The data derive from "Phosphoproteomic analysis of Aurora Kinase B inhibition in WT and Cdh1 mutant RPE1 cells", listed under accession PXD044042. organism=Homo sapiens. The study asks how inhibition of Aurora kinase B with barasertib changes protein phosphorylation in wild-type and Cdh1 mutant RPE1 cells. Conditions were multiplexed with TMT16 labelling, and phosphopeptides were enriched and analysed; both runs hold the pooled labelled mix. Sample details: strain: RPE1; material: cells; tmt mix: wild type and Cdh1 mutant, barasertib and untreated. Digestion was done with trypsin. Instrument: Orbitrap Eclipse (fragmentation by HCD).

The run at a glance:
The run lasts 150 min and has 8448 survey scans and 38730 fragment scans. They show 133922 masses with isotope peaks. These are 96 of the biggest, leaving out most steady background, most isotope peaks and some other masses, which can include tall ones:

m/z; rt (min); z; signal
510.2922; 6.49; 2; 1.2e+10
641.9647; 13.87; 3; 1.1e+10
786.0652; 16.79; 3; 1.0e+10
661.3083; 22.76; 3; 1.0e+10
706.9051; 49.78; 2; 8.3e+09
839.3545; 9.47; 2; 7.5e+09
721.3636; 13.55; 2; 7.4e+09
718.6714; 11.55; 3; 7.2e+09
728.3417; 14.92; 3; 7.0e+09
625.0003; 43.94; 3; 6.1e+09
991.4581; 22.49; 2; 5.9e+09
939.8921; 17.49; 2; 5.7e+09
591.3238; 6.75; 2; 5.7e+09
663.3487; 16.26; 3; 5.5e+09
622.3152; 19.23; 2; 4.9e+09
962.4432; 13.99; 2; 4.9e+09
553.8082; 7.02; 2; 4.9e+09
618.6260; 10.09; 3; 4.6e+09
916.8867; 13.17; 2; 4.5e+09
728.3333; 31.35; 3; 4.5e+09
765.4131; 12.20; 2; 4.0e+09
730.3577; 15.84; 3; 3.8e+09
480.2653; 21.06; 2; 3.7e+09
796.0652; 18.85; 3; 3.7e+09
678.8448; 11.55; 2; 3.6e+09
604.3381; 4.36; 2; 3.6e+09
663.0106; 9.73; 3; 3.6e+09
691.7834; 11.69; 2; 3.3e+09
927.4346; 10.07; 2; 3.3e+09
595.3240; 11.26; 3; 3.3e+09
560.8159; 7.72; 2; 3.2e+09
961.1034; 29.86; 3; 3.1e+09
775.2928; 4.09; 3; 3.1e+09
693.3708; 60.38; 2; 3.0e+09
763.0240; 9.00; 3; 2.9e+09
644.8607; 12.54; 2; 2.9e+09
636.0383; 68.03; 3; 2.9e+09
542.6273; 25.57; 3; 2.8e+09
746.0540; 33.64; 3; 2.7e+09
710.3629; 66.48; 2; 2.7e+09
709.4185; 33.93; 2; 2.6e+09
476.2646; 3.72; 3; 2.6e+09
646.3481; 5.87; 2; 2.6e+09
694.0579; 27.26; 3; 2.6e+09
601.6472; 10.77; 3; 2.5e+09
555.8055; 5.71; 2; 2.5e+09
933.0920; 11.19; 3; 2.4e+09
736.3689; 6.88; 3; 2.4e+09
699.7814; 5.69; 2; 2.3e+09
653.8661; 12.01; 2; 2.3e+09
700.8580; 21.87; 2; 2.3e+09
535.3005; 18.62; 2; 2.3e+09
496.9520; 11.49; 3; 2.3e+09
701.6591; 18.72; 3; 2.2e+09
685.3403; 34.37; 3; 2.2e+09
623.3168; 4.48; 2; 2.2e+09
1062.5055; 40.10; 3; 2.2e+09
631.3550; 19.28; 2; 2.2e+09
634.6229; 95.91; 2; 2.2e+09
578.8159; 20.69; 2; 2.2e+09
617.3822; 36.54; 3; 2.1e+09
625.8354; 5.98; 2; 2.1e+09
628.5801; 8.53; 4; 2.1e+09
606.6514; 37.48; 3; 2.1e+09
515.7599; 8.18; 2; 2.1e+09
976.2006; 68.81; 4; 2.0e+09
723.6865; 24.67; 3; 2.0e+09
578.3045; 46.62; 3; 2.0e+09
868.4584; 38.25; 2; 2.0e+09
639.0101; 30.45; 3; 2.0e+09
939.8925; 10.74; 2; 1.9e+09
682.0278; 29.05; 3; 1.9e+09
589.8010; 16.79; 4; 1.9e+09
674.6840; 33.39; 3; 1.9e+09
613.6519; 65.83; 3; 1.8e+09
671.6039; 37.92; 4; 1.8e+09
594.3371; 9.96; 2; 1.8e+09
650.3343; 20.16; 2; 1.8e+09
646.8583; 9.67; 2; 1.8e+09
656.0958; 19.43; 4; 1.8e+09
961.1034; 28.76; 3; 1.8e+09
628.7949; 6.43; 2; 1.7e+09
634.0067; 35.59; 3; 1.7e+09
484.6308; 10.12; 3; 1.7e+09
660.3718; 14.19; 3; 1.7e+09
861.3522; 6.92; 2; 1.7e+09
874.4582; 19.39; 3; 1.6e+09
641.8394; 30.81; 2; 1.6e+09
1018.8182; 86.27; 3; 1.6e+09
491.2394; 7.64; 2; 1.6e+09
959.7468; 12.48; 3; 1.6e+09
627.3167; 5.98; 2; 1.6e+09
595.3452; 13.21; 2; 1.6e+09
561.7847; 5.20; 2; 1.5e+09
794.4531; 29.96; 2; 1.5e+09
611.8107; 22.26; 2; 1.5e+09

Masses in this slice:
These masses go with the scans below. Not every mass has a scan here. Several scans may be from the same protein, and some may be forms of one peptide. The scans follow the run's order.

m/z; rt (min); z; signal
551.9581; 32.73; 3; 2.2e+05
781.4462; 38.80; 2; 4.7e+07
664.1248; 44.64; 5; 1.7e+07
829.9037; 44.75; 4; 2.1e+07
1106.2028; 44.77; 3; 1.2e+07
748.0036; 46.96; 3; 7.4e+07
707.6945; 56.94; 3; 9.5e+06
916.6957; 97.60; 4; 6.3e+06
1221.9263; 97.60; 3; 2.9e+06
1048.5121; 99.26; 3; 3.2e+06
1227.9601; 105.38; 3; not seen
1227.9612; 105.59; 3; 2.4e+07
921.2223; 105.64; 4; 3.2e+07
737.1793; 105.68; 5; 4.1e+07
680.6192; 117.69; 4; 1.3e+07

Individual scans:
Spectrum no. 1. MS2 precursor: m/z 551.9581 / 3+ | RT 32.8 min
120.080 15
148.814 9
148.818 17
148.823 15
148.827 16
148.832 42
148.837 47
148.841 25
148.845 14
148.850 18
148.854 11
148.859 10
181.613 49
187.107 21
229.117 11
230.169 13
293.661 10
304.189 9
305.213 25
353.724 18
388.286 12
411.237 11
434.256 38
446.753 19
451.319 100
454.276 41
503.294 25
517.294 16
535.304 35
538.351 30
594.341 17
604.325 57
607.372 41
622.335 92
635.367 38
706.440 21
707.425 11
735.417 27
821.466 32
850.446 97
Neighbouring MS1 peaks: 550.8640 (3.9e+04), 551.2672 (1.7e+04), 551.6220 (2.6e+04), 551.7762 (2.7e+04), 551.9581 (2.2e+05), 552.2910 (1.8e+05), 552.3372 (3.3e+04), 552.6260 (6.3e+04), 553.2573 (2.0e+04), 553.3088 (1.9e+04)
Fragment matches:
- y(1) +K(+304.21), 451.319
- y(2) +S, 538.351
- b(1) +(+304.21)-E, 434.256
- b(2) +T, 535.304
- b(3) +S, 622.335
- b(4) +L, 735.417
- b(5) +D, 850.446
- y(3)-H3PO4, 607.372
- y(3)-H3PO4++, 304.189
- y(4)-H3PO4, 706.440
- y(4)-H3PO4++, 353.724
- y(5)-H3PO4, 821.466
- y(5)-H3PO4++, 411.237
- b(2)-H2O, 517.294
- b(3)-H2O, 604.325
- a(3), 594.341
- a(4), 707.425
- internal-LD, 229.117
- cleaved tag, 305.213
Putative IDs:
  (+304.21)-ETSLDVS(+79.97)SK(+304.21): 98%

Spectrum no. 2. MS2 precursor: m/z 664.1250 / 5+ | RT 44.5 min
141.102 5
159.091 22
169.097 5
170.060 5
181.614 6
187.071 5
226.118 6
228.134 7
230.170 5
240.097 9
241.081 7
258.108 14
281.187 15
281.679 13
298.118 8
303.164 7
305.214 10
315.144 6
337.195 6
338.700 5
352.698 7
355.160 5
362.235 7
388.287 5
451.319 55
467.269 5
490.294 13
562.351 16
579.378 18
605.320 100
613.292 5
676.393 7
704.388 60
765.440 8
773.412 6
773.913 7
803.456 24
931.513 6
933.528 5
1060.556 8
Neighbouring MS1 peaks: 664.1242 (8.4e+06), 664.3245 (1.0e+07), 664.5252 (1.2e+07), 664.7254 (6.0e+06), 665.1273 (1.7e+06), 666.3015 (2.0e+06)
Fragment matches:
- y(1) +K(+304.21), 451.319
- y(2) +Q, 579.378
- y(4) +GE, 765.440
- y(6) +PA, 933.528
- y(6)++, 467.269
- y(11)++, 773.412
- b(1) +(+304.21)-G, 362.235
- b(2) +Q, 490.294
- b(3) +D, 605.320
- b(4) +V, 704.388
- b(5) +V, 803.456
- b(6) +Q, 931.513
- b(7) +E, 1060.556
- y(2)-NH3, 562.351
- y(2)-NH3++, 281.679
- a(4), 676.393
- internal-PA-CO, 141.102
- internal-PA, 169.097
- internal-GE, 187.071
- internal-PAG, 226.118
- internal-VQ, 228.134
- internal-QE-H2O, 240.097
- internal-QE, 258.108
- internal-WQ, 315.144
- internal-EPAG, 355.160
- internal-PTREE, 613.292
- immonium W, 159.091
- cleaved tag, 305.214
- y(11)++ M+1, 773.913
Putative IDs:
  (+304.21)-GQDVVQEWQETS(+79.97)PTREEPAGEQK(+304.21): 85%
  (+304.21)-GQDVVQEWQET(+79.97)SPTREEPAGEQK(+304.21): 10%

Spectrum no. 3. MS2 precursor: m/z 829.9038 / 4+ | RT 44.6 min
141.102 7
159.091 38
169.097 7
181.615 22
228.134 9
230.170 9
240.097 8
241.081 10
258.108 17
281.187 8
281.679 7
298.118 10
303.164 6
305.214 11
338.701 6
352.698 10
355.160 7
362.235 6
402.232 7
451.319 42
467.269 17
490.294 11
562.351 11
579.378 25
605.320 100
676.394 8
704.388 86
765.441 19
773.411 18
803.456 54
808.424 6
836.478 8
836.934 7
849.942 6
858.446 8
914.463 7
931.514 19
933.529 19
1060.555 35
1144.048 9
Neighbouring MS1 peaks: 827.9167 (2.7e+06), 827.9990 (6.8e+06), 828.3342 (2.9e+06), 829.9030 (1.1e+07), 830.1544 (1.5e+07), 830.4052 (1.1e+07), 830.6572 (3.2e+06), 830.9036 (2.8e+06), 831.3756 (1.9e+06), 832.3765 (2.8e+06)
Same neutral mass as scan 2, at another charge and at about the same time. Shared peaks include scan 2's b(6), b(7), y(1), y(2), y(4), y(6), y(6)++ and y(11)++.
Fragment matches:
- y(1) +K(+304.21), 451.319
- y(2) +Q, 579.378
- y(4) +GE, 765.441
- y(5) +A, 836.478
- y(6) +P, 933.529
- y(6)++, 467.269
- y(11)++, 773.411
- b(1) +(+304.21)-G, 362.235
- b(2) +Q, 490.294
- b(3) +D, 605.320
- b(4) +V, 704.388
- b(5) +V, 803.456
- b(6) +Q, 931.514
- b(7) +E, 1060.555
- y(2)-NH3, 562.351
- y(2)-NH3++, 281.679
- y(13)-H3PO4++, 858.446
- a(4), 676.394
- internal-PA-CO, 141.102
- internal-PA, 169.097
- internal-VQ, 228.134
- internal-QE-H2O, 240.097
- internal-QE, 258.108
- internal-EPAG, 355.160
- immonium W, 159.091
- cleaved tag, 305.214
Putative IDs:
  (+304.21)-GQDVVQEWQETS(+79.97)PTREEPAGEQK(+304.21): 90%
  (+304.21)-GQDVVQEWQET(+79.97)SPTREEPAGEQK(+304.21): 10%

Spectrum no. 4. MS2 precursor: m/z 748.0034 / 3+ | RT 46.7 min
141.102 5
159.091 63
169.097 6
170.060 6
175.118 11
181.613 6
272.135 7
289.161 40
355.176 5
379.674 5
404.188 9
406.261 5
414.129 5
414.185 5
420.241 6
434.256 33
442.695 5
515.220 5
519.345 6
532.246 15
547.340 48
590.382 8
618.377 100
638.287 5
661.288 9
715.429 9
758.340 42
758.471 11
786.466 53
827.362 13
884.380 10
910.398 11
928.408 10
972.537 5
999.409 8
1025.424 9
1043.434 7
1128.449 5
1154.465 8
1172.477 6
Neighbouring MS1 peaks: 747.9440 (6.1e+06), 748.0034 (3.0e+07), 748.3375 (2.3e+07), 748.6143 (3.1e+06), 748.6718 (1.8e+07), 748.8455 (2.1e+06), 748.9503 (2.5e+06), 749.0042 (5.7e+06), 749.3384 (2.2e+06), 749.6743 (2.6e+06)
Fragment matches:
- y(1) +R, 175.118
- y(2) +N, 289.161
- y(3) +D, 404.188
- y(4) +Q, 532.246
- y(5) +E, 661.288
- y(6) +P, 758.340
- y(6)++, 379.674
- b(1) +(+304.21)-E, 434.256
- b(2) +L, 547.340
- b(3) +A, 618.377
- b(4) +P, 715.429
- b(5) +A, 786.466
- b(6) +W, 972.537
- y(2)-NH3, 272.135
- y(4)-NH3, 515.220
- y(7)-H3PO4, 827.362
- y(7)-H3PO4++, 414.185
- y(8)-H3PO4, 928.408
- y(9)-H3PO4, 1043.434
- y(10)-H3PO4, 1172.477
- a(1), 406.261
- a(2), 519.345
- a(3), 590.382
- a(5), 758.471
- internal-AP-CO, 141.102
- internal-AP, 169.097
- internal-PAW, 355.176
- immonium W, 159.091
Putative IDs:
  (+304.21)-ELAPAWEDTS(+79.97)PEQDNR: 98%

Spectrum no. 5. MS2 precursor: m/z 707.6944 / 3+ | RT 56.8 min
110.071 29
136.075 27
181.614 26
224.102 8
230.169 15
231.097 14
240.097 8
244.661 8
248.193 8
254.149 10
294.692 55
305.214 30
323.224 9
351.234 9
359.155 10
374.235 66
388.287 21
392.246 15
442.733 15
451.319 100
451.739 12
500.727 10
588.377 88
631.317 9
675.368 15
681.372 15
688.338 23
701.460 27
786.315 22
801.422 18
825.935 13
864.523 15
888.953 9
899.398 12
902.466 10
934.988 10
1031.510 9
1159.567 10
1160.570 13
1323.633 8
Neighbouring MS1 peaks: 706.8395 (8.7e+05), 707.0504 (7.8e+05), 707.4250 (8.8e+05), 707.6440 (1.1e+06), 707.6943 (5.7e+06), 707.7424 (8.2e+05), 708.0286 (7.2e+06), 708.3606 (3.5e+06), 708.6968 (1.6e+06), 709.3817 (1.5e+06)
Fragment matches:
- y(1) +K(+304.21), 451.319
- y(2) +H, 588.377
- y(2)++, 294.692
- y(3) +L, 701.460
- y(3)++, 351.234
- y(4) +Y, 864.523
- b(4), 786.315
- b(5) +L, 899.398
- b(3)-H3PO4, 631.317
- b(4)-H3PO4, 688.338
- b(5)-H3PO4, 801.422
- b(6)-H3PO4, 902.466
- b(7)-H3PO4, 1031.510
- b(8)-H3PO4, 1159.567
- internal-TE, 231.097
- internal-TEQ, 359.155
- immonium H, 110.071
- immonium Y, 136.075
- cleaved tag, 305.214
- b(8)-H3PO4 M+1, 1160.570
Putative IDs:
  (+304.21)-S(+79.97)PC(+57.02)GLTEQYLHK(+304.21): 99%

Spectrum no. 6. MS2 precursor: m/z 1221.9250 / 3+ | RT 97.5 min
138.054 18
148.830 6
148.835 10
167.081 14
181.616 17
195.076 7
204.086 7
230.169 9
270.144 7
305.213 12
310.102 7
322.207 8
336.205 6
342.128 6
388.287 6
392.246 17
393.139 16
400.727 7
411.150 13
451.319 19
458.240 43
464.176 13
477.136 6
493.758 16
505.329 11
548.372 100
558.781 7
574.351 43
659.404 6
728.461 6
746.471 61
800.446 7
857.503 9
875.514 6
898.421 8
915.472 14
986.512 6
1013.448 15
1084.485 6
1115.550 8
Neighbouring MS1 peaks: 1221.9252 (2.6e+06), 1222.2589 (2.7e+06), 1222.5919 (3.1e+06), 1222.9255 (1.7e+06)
Fragment matches:
- y(1) +K(+304.21), 451.319
- y(2) +P, 548.372
- y(4) +PT, 746.471
- y(5) +E, 875.514
- b(1) +(+304.21)-S, 392.246
- b(2) +L, 505.329
- b(5) +S(+79.97)PE, 898.421
- b(6) +D, 1013.448
- b(7) +A, 1084.485
- y(4)-H2O, 728.461
- y(5)-H2O, 857.503
- b(3)-H3PO4, 574.351
- b(5)-H3PO4, 800.446
- b(6)-H3PO4, 915.472
- b(7)-H3PO4, 986.512
- b(8)-H3PO4, 1115.550
- internal-PED, 342.128
- internal-PS(+79.97)PD, 477.136
- cleaved tag, 305.213
Putative IDs:
  (+304.21)-SLS(+79.97)PEDAESLSVLSVPS(+79.97)PDTANQEPTPK(+304.21): 40%
  (+304.21)-SLS(+79.97)PEDAES(+79.97)LSVLSVPSPDTANQEPTPK(+304.21): 20%
  (+304.21)-SLS(+79.97)PEDAESLSVLS(+79.97)VPSPDTANQEPTPK(+304.21): 10%
  (+304.21)-SLS(+79.97)PEDAESLS(+79.97)VLSVPSPDTANQEPTPK(+304.21): 10%
  another sequence or form: 20%

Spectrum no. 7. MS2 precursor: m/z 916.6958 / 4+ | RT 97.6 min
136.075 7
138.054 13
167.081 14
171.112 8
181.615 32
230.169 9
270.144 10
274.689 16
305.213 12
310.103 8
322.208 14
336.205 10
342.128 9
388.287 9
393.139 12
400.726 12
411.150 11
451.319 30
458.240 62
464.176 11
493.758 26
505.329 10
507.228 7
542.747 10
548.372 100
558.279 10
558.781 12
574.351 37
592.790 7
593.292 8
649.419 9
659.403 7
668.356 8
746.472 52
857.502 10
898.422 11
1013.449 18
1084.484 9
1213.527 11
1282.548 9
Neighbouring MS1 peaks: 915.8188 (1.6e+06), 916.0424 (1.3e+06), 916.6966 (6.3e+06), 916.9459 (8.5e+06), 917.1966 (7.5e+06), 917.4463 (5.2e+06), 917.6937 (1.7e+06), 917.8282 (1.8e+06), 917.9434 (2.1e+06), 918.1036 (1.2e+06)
Fragment matches:
- y(1) +K(+304.21), 451.319
- y(2) +P, 548.372
- y(2)++, 274.689
- y(3) +T, 649.419
- y(4) +P, 746.472
- b(2) +(+304.21)-SL, 505.329
- b(5) +S(+79.97)PE, 898.422
- b(6) +D, 1013.449
- b(7) +A, 1084.484
- b(8) +E, 1213.527
- y(5)-H2O, 857.502
- b(3)-H3PO4, 574.351
- b(9)-H2O, 1282.548
- internal-PED, 342.128
- cleaved tag, 305.213
Putative IDs:
  (+304.21)-SLS(+79.97)PEDAESLSVLSVPS(+79.97)PDTANQEPTPK(+304.21): 35%
  (+304.21)-SLS(+79.97)PEDAES(+79.97)LSVLSVPSPDTANQEPTPK(+304.21): 25%
  (+304.21)-SLS(+79.97)PEDAESLS(+79.97)VLSVPSPDTANQEPTPK(+304.21): 15%
  (+304.21)-SLS(+79.97)PEDAESLSVLS(+79.97)VPSPDTANQEPTPK(+304.21): 10%
  another sequence or form: 15%

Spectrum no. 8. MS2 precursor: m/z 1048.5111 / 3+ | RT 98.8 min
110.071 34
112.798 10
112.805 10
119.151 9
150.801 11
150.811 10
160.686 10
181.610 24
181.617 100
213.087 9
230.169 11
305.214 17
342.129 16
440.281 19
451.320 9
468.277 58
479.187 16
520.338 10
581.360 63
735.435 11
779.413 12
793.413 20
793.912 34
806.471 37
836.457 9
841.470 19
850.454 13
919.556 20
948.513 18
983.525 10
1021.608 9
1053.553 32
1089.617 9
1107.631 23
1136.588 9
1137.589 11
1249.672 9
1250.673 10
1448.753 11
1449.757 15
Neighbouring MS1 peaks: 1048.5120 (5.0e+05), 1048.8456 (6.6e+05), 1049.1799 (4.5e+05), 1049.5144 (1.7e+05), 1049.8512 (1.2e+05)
Fragment matches:
- y(1) +K(+304.21), 451.320
- b(1) +(+304.21)-Y, 468.277
- b(2) +L, 581.360
- b(4) +PG, 735.435
- b(5) +A, 806.471
- b(6) +I, 919.556
- b(8) +TS, 1107.631
- b(11) +PDE, 1448.753
- b(12)++ +H, 793.413
- y(2)-H3PO4, 520.338
- y(5)-H3PO4, 841.470
- y(7)-H3PO4, 1053.553
- b(8)-H2O, 1089.617
- a(1), 440.281
- internal-PD, 213.087
- internal-PDE, 342.129
- internal-PDEH, 479.187
- immonium H, 110.071
- cleaved tag, 305.214
- b(12)++ M+1, 793.912
- b(11) M+1, 1449.757
Putative IDs:
  (+304.21)-YLPGAITSPDEHILT(+79.97)PDSSFS(+79.97)K(+304.21): 80%
  (+304.21)-YLPGAITSPDEHILT(+79.97)PDSS(+79.97)FSK(+304.21): 10%
  (+304.21)-YLPGAITSPDEHILT(+79.97)PDS(+79.97)SFSK(+304.21): 5%

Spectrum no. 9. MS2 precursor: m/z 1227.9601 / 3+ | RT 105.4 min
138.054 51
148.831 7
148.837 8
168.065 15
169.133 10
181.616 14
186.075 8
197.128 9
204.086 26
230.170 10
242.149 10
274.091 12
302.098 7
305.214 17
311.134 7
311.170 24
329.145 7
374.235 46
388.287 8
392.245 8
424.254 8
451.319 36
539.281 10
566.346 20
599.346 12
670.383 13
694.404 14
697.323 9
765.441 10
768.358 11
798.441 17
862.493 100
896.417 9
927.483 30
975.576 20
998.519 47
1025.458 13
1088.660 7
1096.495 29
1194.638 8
Fragment matches:
- y(1) +K(+304.21), 451.319
- y(2) +D, 566.346
- y(3) +Q, 694.404
- y(4) +A, 765.441
- y(5) +P, 862.493
- y(6) +L, 975.576
- y(7) +L, 1088.660
- b(3) +(+304.21)-S(+79.97)PQ, 697.323
- b(4) +A, 768.358
- b(5) +Q, 896.417
- b(6) +E, 1025.458
- b(7) +A, 1096.495
- b(3)-H3PO4, 599.346
- b(4)-H3PO4, 670.383
- b(5)-H3PO4, 798.441
- b(6)-H3PO4, 927.483
- b(7)-H3PO4, 998.519
- b(9)-H3PO4, 1194.638
- internal-PV-CO, 169.133
- internal-PV, 197.128
- internal-IQ, 242.149
- internal-DEG, 302.098
- internal-AQE-H2O, 311.134
- internal-PVN, 311.170
- internal-AQE, 329.145
- internal-PVNI, 424.254
- internal-PVNID, 539.281
- cleaved tag, 305.214
Putative IDs:
  (+304.21)-S(+79.97)PQAQEAPVNIDEGLTGC(+57.02)TIQLLPAQDK(+304.21): 90%

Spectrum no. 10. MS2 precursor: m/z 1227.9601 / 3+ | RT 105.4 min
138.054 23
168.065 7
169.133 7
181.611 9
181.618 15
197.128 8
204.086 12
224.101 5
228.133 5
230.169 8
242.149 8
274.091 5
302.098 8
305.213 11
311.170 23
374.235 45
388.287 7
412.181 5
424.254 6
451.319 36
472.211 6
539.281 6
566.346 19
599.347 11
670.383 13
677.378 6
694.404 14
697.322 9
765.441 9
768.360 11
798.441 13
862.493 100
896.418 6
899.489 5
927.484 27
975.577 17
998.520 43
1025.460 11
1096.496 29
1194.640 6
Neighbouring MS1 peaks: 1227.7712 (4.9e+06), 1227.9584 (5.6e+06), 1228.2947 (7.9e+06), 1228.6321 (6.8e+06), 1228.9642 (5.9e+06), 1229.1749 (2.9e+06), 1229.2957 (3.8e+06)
The same precursor as scan 9 and at about the same time. The peaks in common include that scan's b(6), b(7), y(1), y(2), y(3), y(4), y(5) and y(6).
Fragment matches:
- y(1) +K(+304.21), 451.319
- y(2) +D, 566.346
- y(3) +Q, 694.404
- y(4) +A, 765.441
- y(5) +P, 862.493
- y(6) +L, 975.577
- b(1) +(+304.21)-S(+79.97), 472.211
- b(3) +PQ, 697.322
- b(4) +A, 768.360
- b(5) +Q, 896.418
- b(6) +E, 1025.460
- b(7) +A, 1096.496
- y(3)-NH3, 677.378
- b(3)-H3PO4, 599.347
- b(4)-H3PO4, 670.383
- b(5)-H3PO4, 798.441
- b(6)-H3PO4, 927.484
- b(7)-H3PO4, 998.520
- b(9)-H3PO4, 1194.640
- internal-PV-CO, 169.133
- internal-PV, 197.128
- internal-NI, 228.133
- internal-IQ, 242.149
- internal-DEG, 302.098
- internal-PVN, 311.170
- internal-PAQD, 412.181
- internal-PVNI, 424.254
- internal-PVNID, 539.281
- cleaved tag, 305.213
Putative IDs:
  (+304.21)-S(+79.97)PQAQEAPVNIDEGLTGC(+57.02)TIQLLPAQDK(+304.21): 90%

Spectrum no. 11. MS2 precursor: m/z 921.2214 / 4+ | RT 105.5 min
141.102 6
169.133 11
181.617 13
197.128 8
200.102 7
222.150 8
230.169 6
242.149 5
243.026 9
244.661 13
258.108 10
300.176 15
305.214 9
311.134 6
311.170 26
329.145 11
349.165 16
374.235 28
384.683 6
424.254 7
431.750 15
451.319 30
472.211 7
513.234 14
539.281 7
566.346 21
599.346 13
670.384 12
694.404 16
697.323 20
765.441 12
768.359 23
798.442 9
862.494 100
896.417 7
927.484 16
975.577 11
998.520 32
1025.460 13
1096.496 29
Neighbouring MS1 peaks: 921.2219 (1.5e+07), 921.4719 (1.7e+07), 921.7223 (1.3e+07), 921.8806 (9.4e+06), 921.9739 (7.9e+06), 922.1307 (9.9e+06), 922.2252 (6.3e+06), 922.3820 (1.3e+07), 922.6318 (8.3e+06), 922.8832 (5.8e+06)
Same neutral mass as scan 9, in a different charge state and at about the same time. Shared peaks include scan 9's b(6), b(7), y(1), y(2), y(3), y(4), y(5) and y(6).
Fragment matches:
- y(1) +K(+304.21), 451.319
- y(2) +D, 566.346
- y(3) +Q, 694.404
- y(4) +A, 765.441
- y(5) +P, 862.494
- y(5)++, 431.750
- y(6) +L, 975.577
- b(1) +(+304.21)-S(+79.97), 472.211
- b(3) +PQ, 697.323
- b(4) +A, 768.359
- b(5) +Q, 896.417
- b(6) +E, 1025.460
- b(7) +A, 1096.496
- b(3)-H3PO4, 599.346
- b(4)-H3PO4, 670.384
- b(5)-H3PO4, 798.442
- b(6)-H3PO4, 927.484
- b(7)-H3PO4, 998.520
- internal-PV-CO, 169.133
- internal-PV, 197.128
- internal-QA, 200.102
- internal-IQ, 242.149
- internal-QE, 258.108
- internal-AQE-H2O, 311.134
- internal-PVN, 311.170
- internal-AQE, 329.145
- internal-PVNI, 424.254
- internal-PVNID, 539.281
- cleaved tag, 305.214
Putative IDs:
  (+304.21)-S(+79.97)PQAQEAPVNIDEGLTGC(+57.02)TIQLLPAQDK(+304.21): 90%

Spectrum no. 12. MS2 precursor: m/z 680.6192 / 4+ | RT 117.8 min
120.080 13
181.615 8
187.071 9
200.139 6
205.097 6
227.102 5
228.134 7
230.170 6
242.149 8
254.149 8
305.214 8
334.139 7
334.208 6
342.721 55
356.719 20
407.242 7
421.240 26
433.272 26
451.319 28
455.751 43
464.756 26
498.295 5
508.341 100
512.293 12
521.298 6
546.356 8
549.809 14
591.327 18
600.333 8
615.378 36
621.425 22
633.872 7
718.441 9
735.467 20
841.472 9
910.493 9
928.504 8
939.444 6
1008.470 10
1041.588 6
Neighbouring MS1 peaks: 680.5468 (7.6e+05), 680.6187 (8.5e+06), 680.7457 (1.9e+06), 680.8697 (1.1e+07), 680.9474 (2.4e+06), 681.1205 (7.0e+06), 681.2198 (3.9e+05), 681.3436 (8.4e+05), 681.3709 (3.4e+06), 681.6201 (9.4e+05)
Fragment matches:
- y(1) +K(+304.21), 451.319
- y(2) +G, 508.341
- y(3) +L, 621.425
- y(4) +N, 735.467
- b(1) +(+304.21)-Q, 433.272
- b(2) +L, 546.356
- b(5) +S(+79.97)PE, 939.444
- y(4)-NH3, 718.441
- b(3)-H3PO4, 615.378
- b(5)-H3PO4, 841.472
- b(6)-H3PO4, 928.504
- b(6)-H2O, 1008.470
- b(7)-H3PO4, 1041.588
- internal-GE, 187.071
- internal-LN-CO, 200.139
- internal-FG, 205.097
- internal-PE, 227.102
- internal-LN, 228.134
- internal-LQ, 242.149
- internal-FGE, 334.139
- immonium F, 120.080
- cleaved tag, 305.214
Putative IDs:
  (+304.21)-QLS(+79.97)PESLGTLQFGELNLGK(+304.21): 99%

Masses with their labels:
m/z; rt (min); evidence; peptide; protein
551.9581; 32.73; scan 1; (+304.21)-ETSLDVS(+79.97)SK(+304.21); MAP1A
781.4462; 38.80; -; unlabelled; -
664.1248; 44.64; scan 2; (+304.21)-GQDVVQEWQETS(+79.97)PTREEPAGEQK(+304.21) (site uncertain); MAP1A
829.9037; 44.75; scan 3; (+304.21)-GQDVVQEWQETS(+79.97)PTREEPAGEQK(+304.21) (site uncertain); MAP1A
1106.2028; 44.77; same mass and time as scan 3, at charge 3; (+304.21)-GQDVVQEWQETS(+79.97)PTREEPAGEQK(+304.21) (site uncertain); MAP1A
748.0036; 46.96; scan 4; (+304.21)-ELAPAWEDTS(+79.97)PEQDNR; MAP1A
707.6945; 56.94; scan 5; (+304.21)-S(+79.97)PC(+57.02)GLTEQYLHK(+304.21); MAP1A
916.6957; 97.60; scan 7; (+304.21)-SLS(+79.97)PEDAESLSVLSVPS(+79.97)PDTANQEPTPK(+304.21) (site uncertain); MAP1A
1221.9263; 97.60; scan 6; (+304.21)-SLS(+79.97)PEDAESLSVLSVPS(+79.97)PDTANQEPTPK(+304.21) (only a guess); MAP1A, if the peptide is right
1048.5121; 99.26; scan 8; (+304.21)-YLPGAITSPDEHILT(+79.97)PDSSFS(+79.97)K(+304.21) (site uncertain); MAP1A
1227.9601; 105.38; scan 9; (+304.21)-S(+79.97)PQAQEAPVNIDEGLTGC(+57.02)TIQLLPAQDK(+304.21); MAP1A
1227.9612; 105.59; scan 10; (+304.21)-S(+79.97)PQAQEAPVNIDEGLTGC(+57.02)TIQLLPAQDK(+304.21); MAP1A
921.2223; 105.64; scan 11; (+304.21)-S(+79.97)PQAQEAPVNIDEGLTGC(+57.02)TIQLLPAQDK(+304.21); MAP1A
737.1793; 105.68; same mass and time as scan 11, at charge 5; (+304.21)-S(+79.97)PQAQEAPVNIDEGLTGC(+57.02)TIQLLPAQDK(+304.21); MAP1A
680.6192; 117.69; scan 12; (+304.21)-QLS(+79.97)PESLGTLQFGELNLGK(+304.21); MAP1A

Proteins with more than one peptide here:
- Scans 1, 2, 3, 4, 5, 7, 8, 9, 10, 11 and 12: 8 peptides of Microtubule-associated protein 1A (MAP1A, P78559). These scans cover residues 1069-1096, 1144-1183, 1207-1234, 1304-1325 and 1643-1681 of its 2803 residues. Scan 6 may belong here too.